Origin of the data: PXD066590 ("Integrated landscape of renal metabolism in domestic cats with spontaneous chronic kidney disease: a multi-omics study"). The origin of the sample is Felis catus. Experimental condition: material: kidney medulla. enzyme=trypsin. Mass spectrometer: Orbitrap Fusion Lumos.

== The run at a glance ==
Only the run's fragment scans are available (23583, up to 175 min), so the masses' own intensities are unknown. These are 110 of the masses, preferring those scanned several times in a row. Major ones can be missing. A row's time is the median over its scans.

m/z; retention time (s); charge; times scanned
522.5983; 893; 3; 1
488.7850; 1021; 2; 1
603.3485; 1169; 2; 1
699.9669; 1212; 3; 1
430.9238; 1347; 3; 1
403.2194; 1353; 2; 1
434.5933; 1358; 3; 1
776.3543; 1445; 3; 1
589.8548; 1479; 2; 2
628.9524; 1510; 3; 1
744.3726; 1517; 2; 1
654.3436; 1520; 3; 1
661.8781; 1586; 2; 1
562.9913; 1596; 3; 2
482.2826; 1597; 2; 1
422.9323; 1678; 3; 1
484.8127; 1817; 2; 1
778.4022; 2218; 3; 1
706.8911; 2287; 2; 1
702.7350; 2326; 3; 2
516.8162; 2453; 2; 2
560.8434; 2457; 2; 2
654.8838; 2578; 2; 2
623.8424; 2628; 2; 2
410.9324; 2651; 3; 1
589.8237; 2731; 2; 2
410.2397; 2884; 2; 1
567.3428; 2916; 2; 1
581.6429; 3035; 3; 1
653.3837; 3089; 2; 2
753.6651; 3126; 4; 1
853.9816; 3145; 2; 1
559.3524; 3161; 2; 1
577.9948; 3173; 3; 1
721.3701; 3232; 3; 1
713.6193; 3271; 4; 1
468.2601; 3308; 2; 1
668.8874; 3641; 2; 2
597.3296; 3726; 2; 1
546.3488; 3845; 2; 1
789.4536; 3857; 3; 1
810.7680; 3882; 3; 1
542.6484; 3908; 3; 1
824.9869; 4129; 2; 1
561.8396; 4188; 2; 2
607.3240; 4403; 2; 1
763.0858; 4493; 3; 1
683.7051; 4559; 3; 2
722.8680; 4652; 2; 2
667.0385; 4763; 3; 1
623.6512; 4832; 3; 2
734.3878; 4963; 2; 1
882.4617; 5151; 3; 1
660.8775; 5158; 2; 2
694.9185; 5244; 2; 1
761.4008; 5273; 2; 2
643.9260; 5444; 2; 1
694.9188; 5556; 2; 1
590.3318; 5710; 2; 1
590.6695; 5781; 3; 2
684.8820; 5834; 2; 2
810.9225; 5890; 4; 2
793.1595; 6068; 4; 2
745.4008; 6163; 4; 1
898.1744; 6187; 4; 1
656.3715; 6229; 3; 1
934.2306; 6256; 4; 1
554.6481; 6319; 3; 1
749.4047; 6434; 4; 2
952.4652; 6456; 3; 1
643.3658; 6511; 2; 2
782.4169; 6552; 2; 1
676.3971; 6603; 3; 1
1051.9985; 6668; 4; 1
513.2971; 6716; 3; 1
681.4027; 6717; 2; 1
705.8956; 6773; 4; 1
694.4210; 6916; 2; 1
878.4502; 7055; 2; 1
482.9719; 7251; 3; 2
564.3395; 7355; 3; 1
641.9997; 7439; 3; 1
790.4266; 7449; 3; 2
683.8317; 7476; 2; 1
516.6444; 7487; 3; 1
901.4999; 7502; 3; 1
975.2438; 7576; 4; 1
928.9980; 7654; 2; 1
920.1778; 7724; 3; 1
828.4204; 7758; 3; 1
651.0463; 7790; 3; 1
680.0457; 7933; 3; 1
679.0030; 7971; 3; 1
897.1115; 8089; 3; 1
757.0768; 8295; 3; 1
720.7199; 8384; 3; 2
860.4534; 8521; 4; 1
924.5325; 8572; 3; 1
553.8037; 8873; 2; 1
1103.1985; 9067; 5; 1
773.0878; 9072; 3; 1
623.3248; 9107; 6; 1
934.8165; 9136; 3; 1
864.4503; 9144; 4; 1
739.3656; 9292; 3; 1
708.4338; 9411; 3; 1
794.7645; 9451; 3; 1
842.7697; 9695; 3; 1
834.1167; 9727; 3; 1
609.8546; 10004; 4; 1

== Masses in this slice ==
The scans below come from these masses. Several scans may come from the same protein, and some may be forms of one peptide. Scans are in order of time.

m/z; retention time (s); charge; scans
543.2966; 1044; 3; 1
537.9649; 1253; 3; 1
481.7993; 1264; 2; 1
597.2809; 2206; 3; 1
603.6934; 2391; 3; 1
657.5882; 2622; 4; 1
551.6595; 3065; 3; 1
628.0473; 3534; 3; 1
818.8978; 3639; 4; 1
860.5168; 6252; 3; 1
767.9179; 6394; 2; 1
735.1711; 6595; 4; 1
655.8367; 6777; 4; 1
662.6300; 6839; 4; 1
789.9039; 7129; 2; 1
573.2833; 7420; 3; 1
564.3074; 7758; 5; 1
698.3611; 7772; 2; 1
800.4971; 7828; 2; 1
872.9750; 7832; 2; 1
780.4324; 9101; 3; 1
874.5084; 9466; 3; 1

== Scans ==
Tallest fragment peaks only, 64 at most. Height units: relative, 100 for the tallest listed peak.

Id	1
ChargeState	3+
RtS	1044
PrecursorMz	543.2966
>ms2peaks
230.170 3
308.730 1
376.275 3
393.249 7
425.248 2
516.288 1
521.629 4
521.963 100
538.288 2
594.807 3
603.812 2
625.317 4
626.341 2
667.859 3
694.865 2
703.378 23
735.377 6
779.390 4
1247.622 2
Possible sequences:
#1 [TMT6plex]-M[Oxidation]K[TMT6plex]DQC[Carbamidomethyl]DK[TMT6plex] (prob. 0.90)
Peaks accounted for:
376.275,y1 +K[TMT6plex]
779.390,y4 +QC[Carbamidomethyl]D
626.341,y6++ +K[TMT6plex]D
425.248,b3++ +[TMT6plex]-M[Oxidation]K[TMT6plex]D
521.963,p-CH4SO+++
230.170,cleaved tag

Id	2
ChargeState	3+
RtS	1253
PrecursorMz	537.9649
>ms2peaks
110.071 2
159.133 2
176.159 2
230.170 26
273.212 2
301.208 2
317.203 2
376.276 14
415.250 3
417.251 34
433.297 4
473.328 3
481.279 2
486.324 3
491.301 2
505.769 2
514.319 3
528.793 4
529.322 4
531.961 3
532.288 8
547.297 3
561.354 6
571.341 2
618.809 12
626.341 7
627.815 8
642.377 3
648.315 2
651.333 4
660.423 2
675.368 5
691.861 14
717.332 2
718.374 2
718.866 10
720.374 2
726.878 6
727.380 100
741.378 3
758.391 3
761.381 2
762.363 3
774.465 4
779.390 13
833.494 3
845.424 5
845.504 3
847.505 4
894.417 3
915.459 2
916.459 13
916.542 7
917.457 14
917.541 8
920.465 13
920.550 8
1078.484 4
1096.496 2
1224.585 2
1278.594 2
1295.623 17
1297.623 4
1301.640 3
Against scan 1, the neutral mass is about 16.00 Da lighter. The peaks in common include that scan's y1, y4 and y6++. Moved by the same mass, divided by the ion's charge: scan 1's b3++ to 417.251.
Possible sequences:
#1 [TMT6plex]-MK[TMT6plex]DQC[Carbamidomethyl]DK[TMT6plex] (prob. 0.99)
Peaks accounted for:
376.276,y1 +K[TMT6plex]
491.301,y2 +D
651.333,y3 +C[Carbamidomethyl]
779.390,y4 +Q
894.417,y5 +D
626.341,y6++ +K[TMT6plex]
833.494,b3 +[TMT6plex]-MK[TMT6plex]D
417.251,b3++
481.279,b4++ +Q
618.809,b6++ +C[Carbamidomethyl]D
761.381,y4-H2O
762.363,y4-NH3
531.961,p-H2O+++
532.288,p-NH3+++
230.170,cleaved tag

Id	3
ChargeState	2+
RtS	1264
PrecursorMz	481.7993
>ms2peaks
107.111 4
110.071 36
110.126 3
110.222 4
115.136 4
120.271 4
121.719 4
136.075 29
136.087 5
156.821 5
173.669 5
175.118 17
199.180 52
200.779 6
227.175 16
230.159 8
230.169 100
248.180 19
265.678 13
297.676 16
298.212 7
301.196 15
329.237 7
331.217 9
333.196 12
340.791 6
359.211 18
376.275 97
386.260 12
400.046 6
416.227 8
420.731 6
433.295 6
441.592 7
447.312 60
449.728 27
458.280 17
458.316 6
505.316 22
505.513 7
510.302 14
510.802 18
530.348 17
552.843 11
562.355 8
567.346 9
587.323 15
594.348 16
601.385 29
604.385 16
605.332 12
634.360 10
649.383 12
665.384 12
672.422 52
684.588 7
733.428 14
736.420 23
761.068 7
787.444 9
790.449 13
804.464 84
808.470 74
Possible sequences:
#1 IIAAM[Oxidation]AK[TMT6plex] (prob. 0.99)
Peaks accounted for:
376.275,y1 +K[TMT6plex]
447.312,y2 +A
594.348,y3 +M[Oxidation]
665.384,y4 +A
333.196,y4++
736.420,y5 +A
227.175,b2 +II
298.212,b3 +A
587.323,b6 +AM[Oxidation]A
530.348,y3-CH4SO
601.385,y4-CH4SO
301.196,y4-CH4SO++
672.422,y5-CH4SO
199.180,a2
230.169,cleaved tag

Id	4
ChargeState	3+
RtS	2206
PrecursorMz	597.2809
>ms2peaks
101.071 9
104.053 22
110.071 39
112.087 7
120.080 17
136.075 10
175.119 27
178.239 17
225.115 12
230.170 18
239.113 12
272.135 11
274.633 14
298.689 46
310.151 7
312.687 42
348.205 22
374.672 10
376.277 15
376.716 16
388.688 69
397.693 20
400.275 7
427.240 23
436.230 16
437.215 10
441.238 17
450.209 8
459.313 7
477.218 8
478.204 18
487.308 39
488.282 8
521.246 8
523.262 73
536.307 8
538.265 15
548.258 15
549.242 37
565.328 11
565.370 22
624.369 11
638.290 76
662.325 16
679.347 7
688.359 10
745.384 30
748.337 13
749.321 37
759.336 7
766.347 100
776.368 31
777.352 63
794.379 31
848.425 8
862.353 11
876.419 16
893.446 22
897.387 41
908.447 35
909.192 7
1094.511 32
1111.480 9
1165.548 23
Possible sequences:
#1 QQTHALDVMQDSFNR (prob. 0.99)
Peaks accounted for:
175.119,y1 +R
436.230,y3 +FN
523.262,y4 +S
638.290,y5 +D
766.347,y6 +Q
897.387,y7 +M
1111.480,y9 +DV
679.347,b6
794.379,b7 +D
397.693,b7++
893.446,b8 +V
272.135,y2-NH3
748.337,y6-H2O
749.321,y6-NH3
374.672,y6-H2O++
239.113,b2-H2O
477.218,b4-H2O
478.204,b4-NH3
548.258,b5-H2O
549.242,b5-NH3
274.633,b5-H2O++
662.325,b6-NH3
776.368,b7-H2O
777.352,b7-NH3
388.688,b7-H2O++
876.419,b8-NH3
101.071,a1
310.151,int(THA)
437.215,int(HALD)
104.053,immonium M
110.071,immonium H
112.087,immonium R-NH3
120.080,immonium F

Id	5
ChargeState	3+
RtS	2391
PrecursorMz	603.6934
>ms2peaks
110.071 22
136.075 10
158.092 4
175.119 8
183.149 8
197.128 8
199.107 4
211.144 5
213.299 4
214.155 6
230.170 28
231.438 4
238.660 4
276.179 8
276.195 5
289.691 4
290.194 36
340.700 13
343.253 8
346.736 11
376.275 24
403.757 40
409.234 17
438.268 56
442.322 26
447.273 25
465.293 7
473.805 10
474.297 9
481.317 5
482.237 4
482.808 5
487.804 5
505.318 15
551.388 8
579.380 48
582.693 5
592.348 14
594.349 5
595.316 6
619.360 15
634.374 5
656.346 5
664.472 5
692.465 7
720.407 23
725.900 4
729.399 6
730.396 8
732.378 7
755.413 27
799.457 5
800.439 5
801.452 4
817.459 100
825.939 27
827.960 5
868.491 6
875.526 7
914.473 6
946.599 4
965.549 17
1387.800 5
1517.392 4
Possible sequences:
#1 [TMT6plex]-IVHINSVPTNEK[TMT6plex] (prob. 0.99)
Peaks accounted for:
376.275,y1 +K[TMT6plex]
505.318,y2 +E
619.360,y3 +N
720.407,y4 +T
817.459,y5 +P
409.234,y5++
343.253,b1 +[TMT6plex]-I
442.322,b2 +V
579.380,b3 +H
290.194,b3++
692.465,b4 +I
346.736,b4++
403.757,b5++ +N
447.273,b6++ +S
799.457,y5-H2O
800.439,y5-NH3
875.526,b6-H2O
438.268,b6-H2O++
487.804,b7-H2O++
551.388,a3
664.472,a4
197.128,int(VP)
199.107,int(PT)
110.071,immonium H
230.170,cleaved tag

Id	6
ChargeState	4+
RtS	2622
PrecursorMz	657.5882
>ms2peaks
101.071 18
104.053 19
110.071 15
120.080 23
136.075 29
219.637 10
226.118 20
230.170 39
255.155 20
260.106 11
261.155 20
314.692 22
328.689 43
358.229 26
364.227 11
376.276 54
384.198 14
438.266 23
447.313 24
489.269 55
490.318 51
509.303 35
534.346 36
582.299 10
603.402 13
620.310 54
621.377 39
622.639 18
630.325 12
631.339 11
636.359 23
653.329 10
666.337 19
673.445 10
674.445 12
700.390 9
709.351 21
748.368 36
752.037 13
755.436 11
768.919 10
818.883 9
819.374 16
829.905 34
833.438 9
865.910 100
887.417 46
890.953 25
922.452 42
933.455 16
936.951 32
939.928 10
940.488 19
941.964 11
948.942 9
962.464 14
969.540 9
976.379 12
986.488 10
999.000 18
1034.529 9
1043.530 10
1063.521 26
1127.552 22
Possible sequences:
#1 [TMT6plex]-AHAFVVDC[Carbamidomethyl]SNREDIYSSAK[TMT6plex] (prob. 0.99)
Peaks accounted for:
376.276,y1 +K[TMT6plex]
447.313,y2 +A
534.346,y3 +S
621.377,y4 +S
829.905,y12++
887.417,y13++ +D
936.951,y14++ +V
986.488,y15++ +V
438.266,b2 +[TMT6plex]-AH
219.637,b2++
509.303,b3 +A
255.155,b3++
328.689,b4++ +F
755.436,b5 +V
969.540,b7 +VD
865.910,b13++
922.452,b14++ +I
653.329,p-NH3++++
110.071,immonium H
120.080,immonium F
136.075,immonium Y
230.170,cleaved tag

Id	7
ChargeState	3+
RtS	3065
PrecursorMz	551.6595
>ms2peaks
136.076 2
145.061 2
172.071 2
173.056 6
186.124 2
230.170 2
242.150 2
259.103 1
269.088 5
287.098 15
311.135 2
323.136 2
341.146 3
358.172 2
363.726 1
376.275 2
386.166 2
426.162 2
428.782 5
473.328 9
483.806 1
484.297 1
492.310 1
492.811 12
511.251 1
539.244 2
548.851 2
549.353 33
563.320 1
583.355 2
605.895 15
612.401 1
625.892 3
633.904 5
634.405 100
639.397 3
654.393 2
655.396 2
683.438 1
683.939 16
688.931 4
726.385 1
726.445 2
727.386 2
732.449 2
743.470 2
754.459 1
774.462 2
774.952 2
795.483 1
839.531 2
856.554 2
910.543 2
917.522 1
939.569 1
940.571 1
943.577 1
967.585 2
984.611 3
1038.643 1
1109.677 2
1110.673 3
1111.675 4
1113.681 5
Possible sequences:
#1 DGNVGLIQLNRPK[TMT6plex] (prob. 0.99)
Peaks accounted for:
376.275,y1 +K[TMT6plex]
473.328,y2 +P
743.470,y4 +NR
856.554,y5 +L
428.782,y5++
984.611,y6 +Q
492.811,y6++
549.353,y7++ +I
605.895,y8++ +L
634.405,y9++ +G
683.939,y10++ +V
173.056,b2 +DG
287.098,b3 +N
386.166,b4 +V
612.401,y3-NH3
726.445,y4-NH3
363.726,y4-NH3++
839.531,y5-NH3
967.585,y6-NH3
484.297,y6-NH3++
625.892,y9-NH3++
732.449,y11-NH3++
269.088,b3-H2O
426.162,b5-NH3
539.244,b6-NH3
145.061,a2
259.103,a3
358.172,a4
172.071,int(GN)
242.150,int(IQ)
230.170,cleaved tag

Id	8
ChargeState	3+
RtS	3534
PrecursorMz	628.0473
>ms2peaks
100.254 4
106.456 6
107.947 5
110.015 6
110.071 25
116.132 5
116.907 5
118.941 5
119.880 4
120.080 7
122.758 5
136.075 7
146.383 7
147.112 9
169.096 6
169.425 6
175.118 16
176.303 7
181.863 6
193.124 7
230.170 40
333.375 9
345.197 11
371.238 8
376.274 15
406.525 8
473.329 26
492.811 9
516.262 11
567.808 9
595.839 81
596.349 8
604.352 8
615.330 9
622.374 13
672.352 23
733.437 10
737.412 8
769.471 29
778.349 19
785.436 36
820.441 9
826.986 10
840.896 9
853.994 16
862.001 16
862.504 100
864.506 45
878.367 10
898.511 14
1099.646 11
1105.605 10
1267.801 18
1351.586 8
Compared with scan 7, this peptide measures about 229.16 Da heavier. Shared peaks include scan 7's y1, y2 and y6++. Shifted by that mass: scan 7's b3 to 516.262, b4 to 615.330.
Possible sequences:
#1 [TMT6plex]-DGNVGLIQLNRPK[TMT6plex] (prob. 0.99)
Peaks accounted for:
376.274,y1 +K[TMT6plex]
473.329,y2 +P
492.811,y6++
1267.801,y9 +GLI
769.471,y12++ +GNV
345.197,b1 +[TMT6plex]-D
516.262,b3 +GN
615.330,b4 +V
672.352,b5 +G
785.436,b6 +L
898.511,b7 +I
622.374,p-NH3+++
230.170,cleaved tag

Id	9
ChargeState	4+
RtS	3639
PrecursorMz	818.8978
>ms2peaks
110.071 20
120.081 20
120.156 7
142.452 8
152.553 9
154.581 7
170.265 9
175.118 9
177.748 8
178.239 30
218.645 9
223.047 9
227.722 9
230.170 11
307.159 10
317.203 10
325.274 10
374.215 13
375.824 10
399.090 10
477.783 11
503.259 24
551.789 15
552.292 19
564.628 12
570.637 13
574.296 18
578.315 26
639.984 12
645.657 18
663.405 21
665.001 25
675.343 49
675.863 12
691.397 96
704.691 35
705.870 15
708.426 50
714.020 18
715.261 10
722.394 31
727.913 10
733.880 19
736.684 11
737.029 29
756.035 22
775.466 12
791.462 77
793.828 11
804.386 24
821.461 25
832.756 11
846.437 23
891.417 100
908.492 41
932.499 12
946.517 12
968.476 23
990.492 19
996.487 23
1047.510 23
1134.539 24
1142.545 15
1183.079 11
Possible sequences:
#1 [TMT6plex]-SYIEVSHGLGHGPQQN[Deamidated]GFSGVSETAEAQR (prob. 0.80)
#2 [TMT6plex]-SYIEVSHGLGHGPQQ[Deamidated]NGFSGVSETAEAQR (prob. 0.05)
Fragments explained for the first candidate:
175.118,y1 +R
374.215,y3 +AQ
503.259,y4 +E
574.296,y5 +A
675.343,y6 +T
804.386,y7 +E
891.417,y8 +S
990.492,y9 +V
1047.510,y10 +G
1134.539,y11 +S
317.203,b1 +[TMT6plex]-S
722.394,b4 +YIE
821.461,b5 +V
908.492,b6 +S
551.789,b8++ +HG
733.880,b12++
846.437,b14++ +PQ
564.628,b14+++
645.657,b16+++ +QN[Deamidated]
996.487,b17++ +G
1183.079,b21-NH3++
110.071,immonium H
120.081,immonium F
230.170,cleaved tag
552.292,b8++ 13C

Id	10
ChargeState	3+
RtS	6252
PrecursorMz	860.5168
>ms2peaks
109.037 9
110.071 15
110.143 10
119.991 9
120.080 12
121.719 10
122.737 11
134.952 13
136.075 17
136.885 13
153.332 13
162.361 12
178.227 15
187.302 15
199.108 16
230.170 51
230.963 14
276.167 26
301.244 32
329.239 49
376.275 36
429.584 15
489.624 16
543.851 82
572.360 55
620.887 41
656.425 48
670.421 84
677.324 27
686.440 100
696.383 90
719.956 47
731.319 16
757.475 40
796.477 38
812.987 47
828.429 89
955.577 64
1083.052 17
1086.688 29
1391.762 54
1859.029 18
Possible sequences:
#1 [TMT6plex]-K[TMT6plex]TLLGDGPVVADPTAPNVK[TMT6plex] (prob. 0.99)
Peaks accounted for:
376.275,y1 +K[TMT6plex]
686.440,y4 +PNV
757.475,y5 +A
955.577,y7 +PT
1086.688,b6
543.851,b6++
572.360,b7++ +G
620.887,b8++ +P
670.421,b9++ +V
719.956,b10++ +V
812.987,b12++ +AD
199.108,int(PT)
230.170,cleaved tag

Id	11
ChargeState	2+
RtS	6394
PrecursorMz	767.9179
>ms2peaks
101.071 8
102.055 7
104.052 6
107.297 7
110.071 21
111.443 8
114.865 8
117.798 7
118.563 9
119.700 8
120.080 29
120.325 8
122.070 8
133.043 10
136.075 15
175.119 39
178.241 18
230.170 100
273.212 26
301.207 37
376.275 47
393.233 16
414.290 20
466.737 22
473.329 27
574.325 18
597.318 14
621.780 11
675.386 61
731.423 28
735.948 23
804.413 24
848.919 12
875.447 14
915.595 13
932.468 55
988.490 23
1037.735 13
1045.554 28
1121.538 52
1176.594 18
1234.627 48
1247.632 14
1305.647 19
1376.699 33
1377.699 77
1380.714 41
Possible sequences:
#1 [TMT6plex]-AIC[Carbamidomethyl]TEAGLMALR (prob. 0.99)
Peaks accounted for:
175.119,y1 +R
731.423,y7
1121.538,y10 +C[Carbamidomethyl]TE
1234.627,y11 +I
301.207,b1 +[TMT6plex]-A
414.290,b2 +I
574.325,b3 +C[Carbamidomethyl]
804.413,b5 +TE
875.447,b6 +A
932.468,b7 +G
1045.554,b8 +L
1176.594,b9 +M
1247.632,b10 +A
273.212,a1
102.055,immonium E
104.052,immonium M
133.043,immonium C(cam)
230.170,cleaved tag

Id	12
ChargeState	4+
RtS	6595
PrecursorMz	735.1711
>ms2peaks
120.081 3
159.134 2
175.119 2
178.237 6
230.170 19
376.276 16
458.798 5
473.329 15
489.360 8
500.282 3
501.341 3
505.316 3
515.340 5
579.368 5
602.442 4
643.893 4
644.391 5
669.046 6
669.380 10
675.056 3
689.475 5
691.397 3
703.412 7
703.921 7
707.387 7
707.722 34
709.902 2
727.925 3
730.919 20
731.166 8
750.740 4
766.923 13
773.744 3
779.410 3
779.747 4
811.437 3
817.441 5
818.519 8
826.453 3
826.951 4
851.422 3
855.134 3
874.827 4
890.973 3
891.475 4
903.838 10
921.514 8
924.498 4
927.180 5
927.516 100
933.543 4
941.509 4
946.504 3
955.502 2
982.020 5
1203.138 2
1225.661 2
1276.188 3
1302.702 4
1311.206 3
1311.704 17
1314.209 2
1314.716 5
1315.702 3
Possible sequences:
#1 [TMT6plex]-SLK[TMT6plex]ELQEMDK[TMT6plex]DDESLIK[TMT6plex] (prob. 0.99)
Peaks accounted for:
376.276,y1 +K[TMT6plex]
489.360,y2 +I
602.442,y3 +L
689.475,y4 +S
818.519,y5 +E
933.543,y6 +D
703.412,y8++ +K[TMT6plex]D
826.453,y10++ +MD
890.973,y11++ +E
458.798,b4++
515.340,b5++ +L
579.368,b6++ +Q
643.893,b7++ +E
766.923,b9++ +MD
669.046,b11+++ +K[TMT6plex]D
707.387,b12+++ +D
779.410,b14+++ +ES
817.441,y10-H2O++
730.919,p-NH3++++
230.170,cleaved tag
644.391,b7++ 13C
669.380,b11+++ 13C
731.166,p-NH3++++ 13C
779.747,b14+++ 13C
826.951,y10++ 13C
891.475,y11++ 13C

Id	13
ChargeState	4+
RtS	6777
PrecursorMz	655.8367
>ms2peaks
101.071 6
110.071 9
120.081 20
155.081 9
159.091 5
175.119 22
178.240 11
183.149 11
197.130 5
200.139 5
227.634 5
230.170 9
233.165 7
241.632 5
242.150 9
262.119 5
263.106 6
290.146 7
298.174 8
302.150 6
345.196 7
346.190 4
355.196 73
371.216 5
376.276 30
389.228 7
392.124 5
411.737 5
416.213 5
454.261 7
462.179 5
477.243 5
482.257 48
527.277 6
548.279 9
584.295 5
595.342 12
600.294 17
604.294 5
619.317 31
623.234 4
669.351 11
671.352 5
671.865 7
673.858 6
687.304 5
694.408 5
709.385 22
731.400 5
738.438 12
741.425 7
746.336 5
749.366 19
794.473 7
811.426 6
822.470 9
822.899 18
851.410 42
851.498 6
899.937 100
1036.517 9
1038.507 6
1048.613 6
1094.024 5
Possible sequences:
#1 [TMT6plex]-DHINLPGFC[Carbamidomethyl]GLNPLRGPNEDR (prob. 0.99)
Peaks accounted for:
175.119,y1 +R
290.146,y2 +D
687.304,y6
527.277,y9++ +PLR
584.295,y10++ +N
669.351,y12++ +GL
749.366,y13++ +C[Carbamidomethyl]
822.899,y14++ +F
851.410,y15++ +G
899.937,y16++ +P
600.294,y16+++
345.196,b1 +[TMT6plex]-D
482.257,b2 +H
241.632,b2++
595.342,b3 +I
298.174,b3++
709.385,b4 +N
355.196,b4++
822.470,b5 +L
411.737,b5++
1036.517,y9-NH3
346.190,b4-H2O++
454.261,a2
794.473,a5
155.081,int(PG)
302.150,int(PGF)
462.179,int(PGFC[Carbamidomethyl])
110.071,immonium H
120.081,immonium F
230.170,cleaved tag

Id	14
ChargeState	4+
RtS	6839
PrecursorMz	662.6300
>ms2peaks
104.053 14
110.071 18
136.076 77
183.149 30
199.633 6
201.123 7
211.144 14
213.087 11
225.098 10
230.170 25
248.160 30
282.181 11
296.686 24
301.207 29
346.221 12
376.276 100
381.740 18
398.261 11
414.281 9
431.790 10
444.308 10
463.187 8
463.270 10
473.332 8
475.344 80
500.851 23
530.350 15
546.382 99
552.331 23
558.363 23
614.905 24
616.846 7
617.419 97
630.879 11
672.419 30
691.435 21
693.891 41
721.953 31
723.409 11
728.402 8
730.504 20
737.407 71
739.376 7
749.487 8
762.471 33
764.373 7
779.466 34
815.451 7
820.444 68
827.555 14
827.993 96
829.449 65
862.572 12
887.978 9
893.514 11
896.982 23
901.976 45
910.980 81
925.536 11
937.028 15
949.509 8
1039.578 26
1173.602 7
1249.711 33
Possible sequences:
#1 [TMT6plex]-APPPVAYNPIHSPSYPLAAVK[TMT6plex] (prob. 0.99)
Peaks accounted for:
376.276,y1 +K[TMT6plex]
475.344,y2 +V
546.382,y3 +A
617.419,y4 +A
730.504,y5 +L
827.555,y6 +P
414.281,y6++
301.207,b1 +[TMT6plex]-A
398.261,b2 +P
691.435,b5 +PPV
762.471,b6 +A
925.536,b7 +Y
1039.578,b8 +N
1249.711,b10 +PI
693.891,b11++ +H
737.407,b12++ +S
829.449,b14++ +PS
910.980,b15++ +Y
728.402,b12-H2O++
820.444,b14-H2O++
901.976,b15-H2O++
183.149,int(PI-CO)
211.144,int(PI)
225.098,int(HS)
282.181,int(PLA)
110.071,immonium H
136.076,immonium Y
230.170,cleaved tag

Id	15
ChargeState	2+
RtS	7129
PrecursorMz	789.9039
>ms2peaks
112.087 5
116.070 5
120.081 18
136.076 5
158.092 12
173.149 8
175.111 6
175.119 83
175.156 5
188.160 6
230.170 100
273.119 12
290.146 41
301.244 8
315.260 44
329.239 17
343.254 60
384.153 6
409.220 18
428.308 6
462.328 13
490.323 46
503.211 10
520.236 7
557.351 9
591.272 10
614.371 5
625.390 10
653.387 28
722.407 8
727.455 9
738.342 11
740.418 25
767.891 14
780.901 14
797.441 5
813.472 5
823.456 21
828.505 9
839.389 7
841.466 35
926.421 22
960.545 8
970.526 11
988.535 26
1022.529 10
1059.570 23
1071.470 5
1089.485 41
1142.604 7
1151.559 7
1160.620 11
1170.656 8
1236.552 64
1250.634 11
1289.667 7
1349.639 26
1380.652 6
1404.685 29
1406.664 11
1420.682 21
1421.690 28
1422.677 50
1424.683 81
Possible sequences:
#1 [TMT6plex]-LFYSTFATEDR (prob. 0.99)
Peaks accounted for:
175.119,y1 +R
290.146,y2 +D
520.236,y4 +TE
591.272,y5 +A
738.342,y6 +F
839.389,y7 +T
926.421,y8 +S
1089.485,y9 +Y
1236.552,y10 +F
343.254,b1 +[TMT6plex]-L
490.323,b2 +F
653.387,b3 +Y
740.418,b4 +S
841.466,b5 +T
988.535,b6 +F
1059.570,b7 +A
1160.620,b8 +T
1289.667,b9 +E
1404.685,b10 +D
158.092,y1-NH3
273.119,y2-NH3
503.211,y4-NH3
1071.470,y9-H2O
722.407,b4-H2O
823.456,b5-H2O
970.526,b6-H2O
1142.604,b8-H2O
315.260,a1
462.328,a2
625.390,a3
813.472,a5
960.545,a6
780.901,p-H2O++
112.087,immonium R-NH3
120.081,immonium F
136.076,immonium Y
230.170,cleaved tag
Another precursor seems to contribute: [TMT6plex]-VVEGLTINDFSR [z=2] - y3 409.220, b2 428.308, b3 557.351, b4 614.371, b5 727.455, b6 828.505, y9 1022.529, b9 1170.656, y11 1250.634

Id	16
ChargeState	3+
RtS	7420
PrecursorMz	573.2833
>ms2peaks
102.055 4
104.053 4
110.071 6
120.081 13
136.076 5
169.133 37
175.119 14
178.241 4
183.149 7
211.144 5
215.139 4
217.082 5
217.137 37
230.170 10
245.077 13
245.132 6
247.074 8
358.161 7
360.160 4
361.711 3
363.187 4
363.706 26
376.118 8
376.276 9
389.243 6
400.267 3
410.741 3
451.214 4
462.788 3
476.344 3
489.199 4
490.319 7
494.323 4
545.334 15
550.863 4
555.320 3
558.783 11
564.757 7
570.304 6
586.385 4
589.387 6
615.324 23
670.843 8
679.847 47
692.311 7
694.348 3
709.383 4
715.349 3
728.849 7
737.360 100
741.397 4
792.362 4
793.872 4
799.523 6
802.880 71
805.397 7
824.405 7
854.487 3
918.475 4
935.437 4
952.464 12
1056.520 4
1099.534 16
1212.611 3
Possible sequences:
#1 IMDELFQDRFFTR (prob. 0.99)
Peaks accounted for:
175.119,y1 +R
570.304,y4 +FFT
363.706,y5++ +R
558.783,y8++ +FQD
615.324,y9++ +L
679.847,y10++ +E
737.360,y11++ +D
802.880,y12++ +M
245.132,b2 +IM
360.160,b3 +D
489.199,b4 +E
709.383,y5-NH3
824.405,y6-NH3
952.464,y7-NH3
1099.534,y8-NH3
1212.611,y9-NH3
670.843,y10-H2O++
728.849,y11-NH3++
793.872,y12-H2O++
217.137,a2
217.082,int(DE-CO)
245.077,int(DE)
247.074,int(MD)
358.161,int(DEL)
376.118,int(MDE)
102.055,immonium E
104.053,immonium M
120.081,immonium F

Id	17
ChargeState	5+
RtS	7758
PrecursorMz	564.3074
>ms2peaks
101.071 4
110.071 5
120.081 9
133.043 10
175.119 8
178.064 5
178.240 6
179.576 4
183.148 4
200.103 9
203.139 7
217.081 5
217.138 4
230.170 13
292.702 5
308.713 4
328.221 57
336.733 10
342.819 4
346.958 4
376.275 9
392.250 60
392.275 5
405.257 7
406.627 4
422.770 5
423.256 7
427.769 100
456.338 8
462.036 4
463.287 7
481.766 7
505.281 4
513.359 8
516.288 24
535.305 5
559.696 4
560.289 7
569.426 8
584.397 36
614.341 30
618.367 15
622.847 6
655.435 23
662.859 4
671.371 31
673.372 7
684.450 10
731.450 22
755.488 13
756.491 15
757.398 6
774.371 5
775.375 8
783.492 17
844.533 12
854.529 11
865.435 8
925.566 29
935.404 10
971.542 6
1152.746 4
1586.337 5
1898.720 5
Possible sequences:
#1 [TMT6plex]-STSIIIMLTDGDPNVGESRPEK[TMT6plex] (prob. 0.99)
Peaks accounted for:
376.275,y1 +K[TMT6plex]
423.256,y5++
516.288,y7++ +GE
622.847,y9++ +NV
671.371,y10++ +P
757.398,y12++ +GD
865.435,y14++ +TD
505.281,b3 +[TMT6plex]-STS
618.367,b4 +I
731.450,b5 +I
844.533,b6 +I
614.341,y9-NH3++
662.859,y10-NH3++
230.170,cleaved tag
Another precursor seems to contribute: [TMT6plex]-LVAAAQAALA [z=2] - y2 203.139, b3 513.359, b4 584.397, b5 655.435, b6 783.492, b7 854.529, b8 925.566

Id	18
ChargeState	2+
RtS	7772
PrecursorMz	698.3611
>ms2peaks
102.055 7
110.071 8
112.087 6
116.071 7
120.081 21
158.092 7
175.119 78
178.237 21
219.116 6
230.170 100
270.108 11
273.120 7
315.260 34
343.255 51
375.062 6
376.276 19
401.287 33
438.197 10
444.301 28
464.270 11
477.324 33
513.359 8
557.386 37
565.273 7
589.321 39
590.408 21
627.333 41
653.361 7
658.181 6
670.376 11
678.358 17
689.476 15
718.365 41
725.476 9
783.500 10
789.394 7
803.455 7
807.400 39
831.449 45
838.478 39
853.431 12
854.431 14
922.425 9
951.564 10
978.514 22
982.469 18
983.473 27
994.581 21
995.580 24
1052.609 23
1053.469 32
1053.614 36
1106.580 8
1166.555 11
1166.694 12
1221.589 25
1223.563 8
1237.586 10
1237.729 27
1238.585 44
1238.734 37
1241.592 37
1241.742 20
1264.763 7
Possible sequences:
#1 [TMT6plex]-IMDELFQDR (prob. 0.99)
Peaks accounted for:
175.119,y1 +R
565.273,y4 +FQD
678.358,y5 +L
807.400,y6 +E
922.425,y7 +D
1053.469,y8 +M
343.255,b1 +[TMT6plex]-I
589.321,b3 +MD
718.365,b4 +E
831.449,b5 +L
978.514,b6 +F
1106.580,b7 +Q
158.092,y1-NH3
273.120,y2-NH3
789.394,y6-H2O
315.260,a1
803.455,a5
102.055,immonium E
112.087,immonium R-NH3
120.081,immonium F
230.170,cleaved tag

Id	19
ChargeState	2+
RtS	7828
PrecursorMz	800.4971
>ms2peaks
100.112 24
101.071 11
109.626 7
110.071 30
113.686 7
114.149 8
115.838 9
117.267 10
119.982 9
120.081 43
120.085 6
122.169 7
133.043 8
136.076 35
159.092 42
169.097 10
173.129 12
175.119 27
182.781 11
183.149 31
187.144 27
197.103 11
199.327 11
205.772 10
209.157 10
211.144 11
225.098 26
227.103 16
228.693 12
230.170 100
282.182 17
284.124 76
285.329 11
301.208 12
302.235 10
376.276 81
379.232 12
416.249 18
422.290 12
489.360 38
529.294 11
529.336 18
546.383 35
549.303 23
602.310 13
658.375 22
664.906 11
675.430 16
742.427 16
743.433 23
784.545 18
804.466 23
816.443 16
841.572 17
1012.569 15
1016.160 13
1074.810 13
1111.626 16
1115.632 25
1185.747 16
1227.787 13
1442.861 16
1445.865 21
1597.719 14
Possible sequences:
#1 [TMT6plex]-WIETGPVVLK[TMT6plex] (prob. 0.99)
Peaks accounted for:
376.276,y1 +K[TMT6plex]
489.360,y2 +L
784.545,y5 +PVV
841.572,y6 +G
416.249,b1 +[TMT6plex]-W
529.336,b2 +I
658.375,b3 +E
816.443,b5 +TG
1012.569,b7 +PV
1111.626,b8 +V
159.092,immonium W
230.170,cleaved tag

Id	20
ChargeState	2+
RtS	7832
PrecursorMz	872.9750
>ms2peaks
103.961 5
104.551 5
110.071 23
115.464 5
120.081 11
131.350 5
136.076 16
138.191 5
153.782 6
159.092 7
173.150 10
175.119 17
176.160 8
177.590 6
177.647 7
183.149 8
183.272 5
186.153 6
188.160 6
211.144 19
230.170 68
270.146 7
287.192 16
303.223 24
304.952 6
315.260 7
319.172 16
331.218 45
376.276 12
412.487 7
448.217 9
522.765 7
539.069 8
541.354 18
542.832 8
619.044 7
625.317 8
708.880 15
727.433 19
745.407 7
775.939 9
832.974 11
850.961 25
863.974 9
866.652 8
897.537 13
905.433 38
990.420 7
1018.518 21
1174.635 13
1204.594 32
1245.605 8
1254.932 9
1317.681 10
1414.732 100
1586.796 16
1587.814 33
Possible sequences:
#1 [TMT6plex]-TPLWIGLASEEGSR (prob. 0.99)
Peaks accounted for:
175.119,y1 +R
319.172,y3 +GS
448.217,y4 +E
905.433,y9
1018.518,y10 +I
1204.594,y11 +W
1317.681,y12 +L
1414.732,y13 +P
331.218,b1 +[TMT6plex]-T
541.354,b3 +PL
727.433,b4 +W
897.537,b6 +IG
303.223,a1
863.974,p-H2O++
183.149,int(PL-CO)
211.144,int(PL)
159.092,immonium W
230.170,cleaved tag

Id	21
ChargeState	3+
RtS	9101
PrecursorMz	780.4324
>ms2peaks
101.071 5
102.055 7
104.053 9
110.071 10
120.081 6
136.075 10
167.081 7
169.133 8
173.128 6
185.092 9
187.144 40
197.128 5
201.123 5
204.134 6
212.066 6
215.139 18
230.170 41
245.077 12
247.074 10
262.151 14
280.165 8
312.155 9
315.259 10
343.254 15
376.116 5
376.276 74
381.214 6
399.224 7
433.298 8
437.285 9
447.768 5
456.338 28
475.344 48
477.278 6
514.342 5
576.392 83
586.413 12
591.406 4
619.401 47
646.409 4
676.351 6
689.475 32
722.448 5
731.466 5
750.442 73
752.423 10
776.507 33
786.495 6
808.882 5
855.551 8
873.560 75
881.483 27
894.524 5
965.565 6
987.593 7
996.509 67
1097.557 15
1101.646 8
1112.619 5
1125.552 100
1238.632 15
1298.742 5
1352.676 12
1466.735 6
Possible sequences:
#1 [TMT6plex]-ILYMMDEINNPSLTVK[TMT6plex] (prob. 0.99)
Peaks accounted for:
376.276,y1 +K[TMT6plex]
475.344,y2 +V
576.392,y3 +T
689.475,y4 +L
776.507,y5 +S
873.560,y6 +P
437.285,y6++
1101.646,y8 +NN
343.254,b1 +[TMT6plex]-I
456.338,b2 +L
619.401,b3 +Y
750.442,b4 +M
881.483,b5 +M
996.509,b6 +D
1125.552,b7 +E
1238.632,b8 +I
1352.676,b9 +N
855.551,y6-H2O
315.259,a1
591.406,a3
722.448,a4
1097.557,a7
167.081,int(PS-H2O)
173.128,int(SL-CO)
185.092,int(PS)
187.144,int(LT-CO)
197.128,int(LT-H2O)
201.123,int(SL)
215.139,int(LT)
245.077,int(DE)
247.074,int(MD)
376.116,int(MDE)
399.224,int(PSLT)
102.055,immonium E
104.053,immonium M
136.075,immonium Y
230.170,cleaved tag

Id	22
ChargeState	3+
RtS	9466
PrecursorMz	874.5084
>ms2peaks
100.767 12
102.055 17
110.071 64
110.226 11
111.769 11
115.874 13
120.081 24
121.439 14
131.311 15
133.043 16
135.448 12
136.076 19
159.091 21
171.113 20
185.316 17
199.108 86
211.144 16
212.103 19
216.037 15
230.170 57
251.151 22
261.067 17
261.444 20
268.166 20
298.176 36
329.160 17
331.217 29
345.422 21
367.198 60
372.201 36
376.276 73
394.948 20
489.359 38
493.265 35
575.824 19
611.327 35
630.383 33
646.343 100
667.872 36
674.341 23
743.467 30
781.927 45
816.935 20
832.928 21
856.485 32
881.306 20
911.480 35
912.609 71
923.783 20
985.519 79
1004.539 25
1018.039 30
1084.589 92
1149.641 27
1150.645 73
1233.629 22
Possible sequences:
#1 [TMT6plex]-GMLDPLEVHLLDFPNIVIK[TMT6plex] (prob. 0.99)
Peaks accounted for:
376.276,y1 +K[TMT6plex]
489.359,y2 +I
912.609,y6
646.343,b4
856.485,b6 +PL
985.519,b7 +E
1084.589,b8 +V
611.327,b9++ +H
667.872,b10++ +L
781.927,b12++ +LD
102.055,immonium E
110.071,immonium H
120.081,immonium F
230.170,cleaved tag

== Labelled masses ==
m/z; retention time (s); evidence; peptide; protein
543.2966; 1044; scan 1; [TMT6plex]-M[Oxidation]K[TMT6plex]DQC[Carbamidomethyl]DK[TMT6plex]; CLU
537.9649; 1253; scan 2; [TMT6plex]-MK[TMT6plex]DQC[Carbamidomethyl]DK[TMT6plex]; CLU
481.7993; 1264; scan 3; IIAAM[Oxidation]AK[TMT6plex]; Enoyl-CoA hydratase, mitochondrial (A0ABI7X9J1)
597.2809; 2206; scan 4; QQTHALDVMQDSFNR; CLU
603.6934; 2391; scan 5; [TMT6plex]-IVHINSVPTNEK[TMT6plex]; SYNPO2
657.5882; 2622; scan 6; [TMT6plex]-AHAFVVDC[Carbamidomethyl]SNREDIYSSAK[TMT6plex]; HSD17B11
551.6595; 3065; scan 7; DGNVGLIQLNRPK[TMT6plex]; Enoyl-CoA hydratase, mitochondrial (A0ABI7X9J1)
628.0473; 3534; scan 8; [TMT6plex]-DGNVGLIQLNRPK[TMT6plex]; Enoyl-CoA hydratase, mitochondrial (A0ABI7X9J1)
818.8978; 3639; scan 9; [TMT6plex]-SYIEVSHGLGHGPQQN[Deamidated]GFSGVSETAEAQR (uncertain); SYNPO2
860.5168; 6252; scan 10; [TMT6plex]-K[TMT6plex]TLLGDGPVVADPTAPNVK[TMT6plex]; ARHGDIB
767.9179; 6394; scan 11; [TMT6plex]-AIC[Carbamidomethyl]TEAGLMALR; PSMC1
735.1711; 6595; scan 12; [TMT6plex]-SLK[TMT6plex]ELQEMDK[TMT6plex]DDESLIK[TMT6plex]; ARHGDIB
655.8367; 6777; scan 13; [TMT6plex]-DHINLPGFC[Carbamidomethyl]GLNPLRGPNEDR; PNP
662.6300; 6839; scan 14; [TMT6plex]-APPPVAYNPIHSPSYPLAAVK[TMT6plex]; SYNPO2
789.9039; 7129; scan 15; [TMT6plex]-LFYSTFATEDR; Enoyl-CoA hydratase, mitochondrial (A0ABI7X9J1)
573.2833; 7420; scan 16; IMDELFQDRFFTR; CLU
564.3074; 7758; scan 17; [TMT6plex]-STSIIIMLTDGDPNVGESRPEK[TMT6plex]; ITIH3
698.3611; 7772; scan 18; [TMT6plex]-IMDELFQDR; CLU
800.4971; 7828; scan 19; [TMT6plex]-WIETGPVVLK[TMT6plex]; PTK7
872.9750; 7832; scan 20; [TMT6plex]-TPLWIGLASEEGSR; MRC2
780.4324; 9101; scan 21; [TMT6plex]-ILYMMDEINNPSLTVK[TMT6plex]; MT-CO2
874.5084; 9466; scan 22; [TMT6plex]-GMLDPLEVHLLDFPNIVIK[TMT6plex]; PRPF8

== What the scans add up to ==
- Scans 1, 2, 4, 16 and 18: 4 peptides of Clusterin (CLU, A0ABI7ZKA1). These scans cover residues 178-192, 196-208 and 307-313 of its 458 residues.
- Scans 3, 7, 8 and 15: 3 peptides of Enoyl-CoA hydratase, mitochondrial (A0ABI7X9J1). These scans cover residues 268-280, 459-465 and 486-496 of its 514 residues.
- Scans 5, 9 and 14: 3 peptides of PDZ domain-containing protein (SYNPO2, A0ABI7XM53). These scans cover residues 238-249, 553-581 and 919-939 of its 1210 residues.
- Scans 10 and 12: 2 peptides of Rho GDP dissociation inhibitor beta (ARHGDIB, A0ABI7ZW65). These scans cover residues 69-85 and 88-106 of its 239 residues.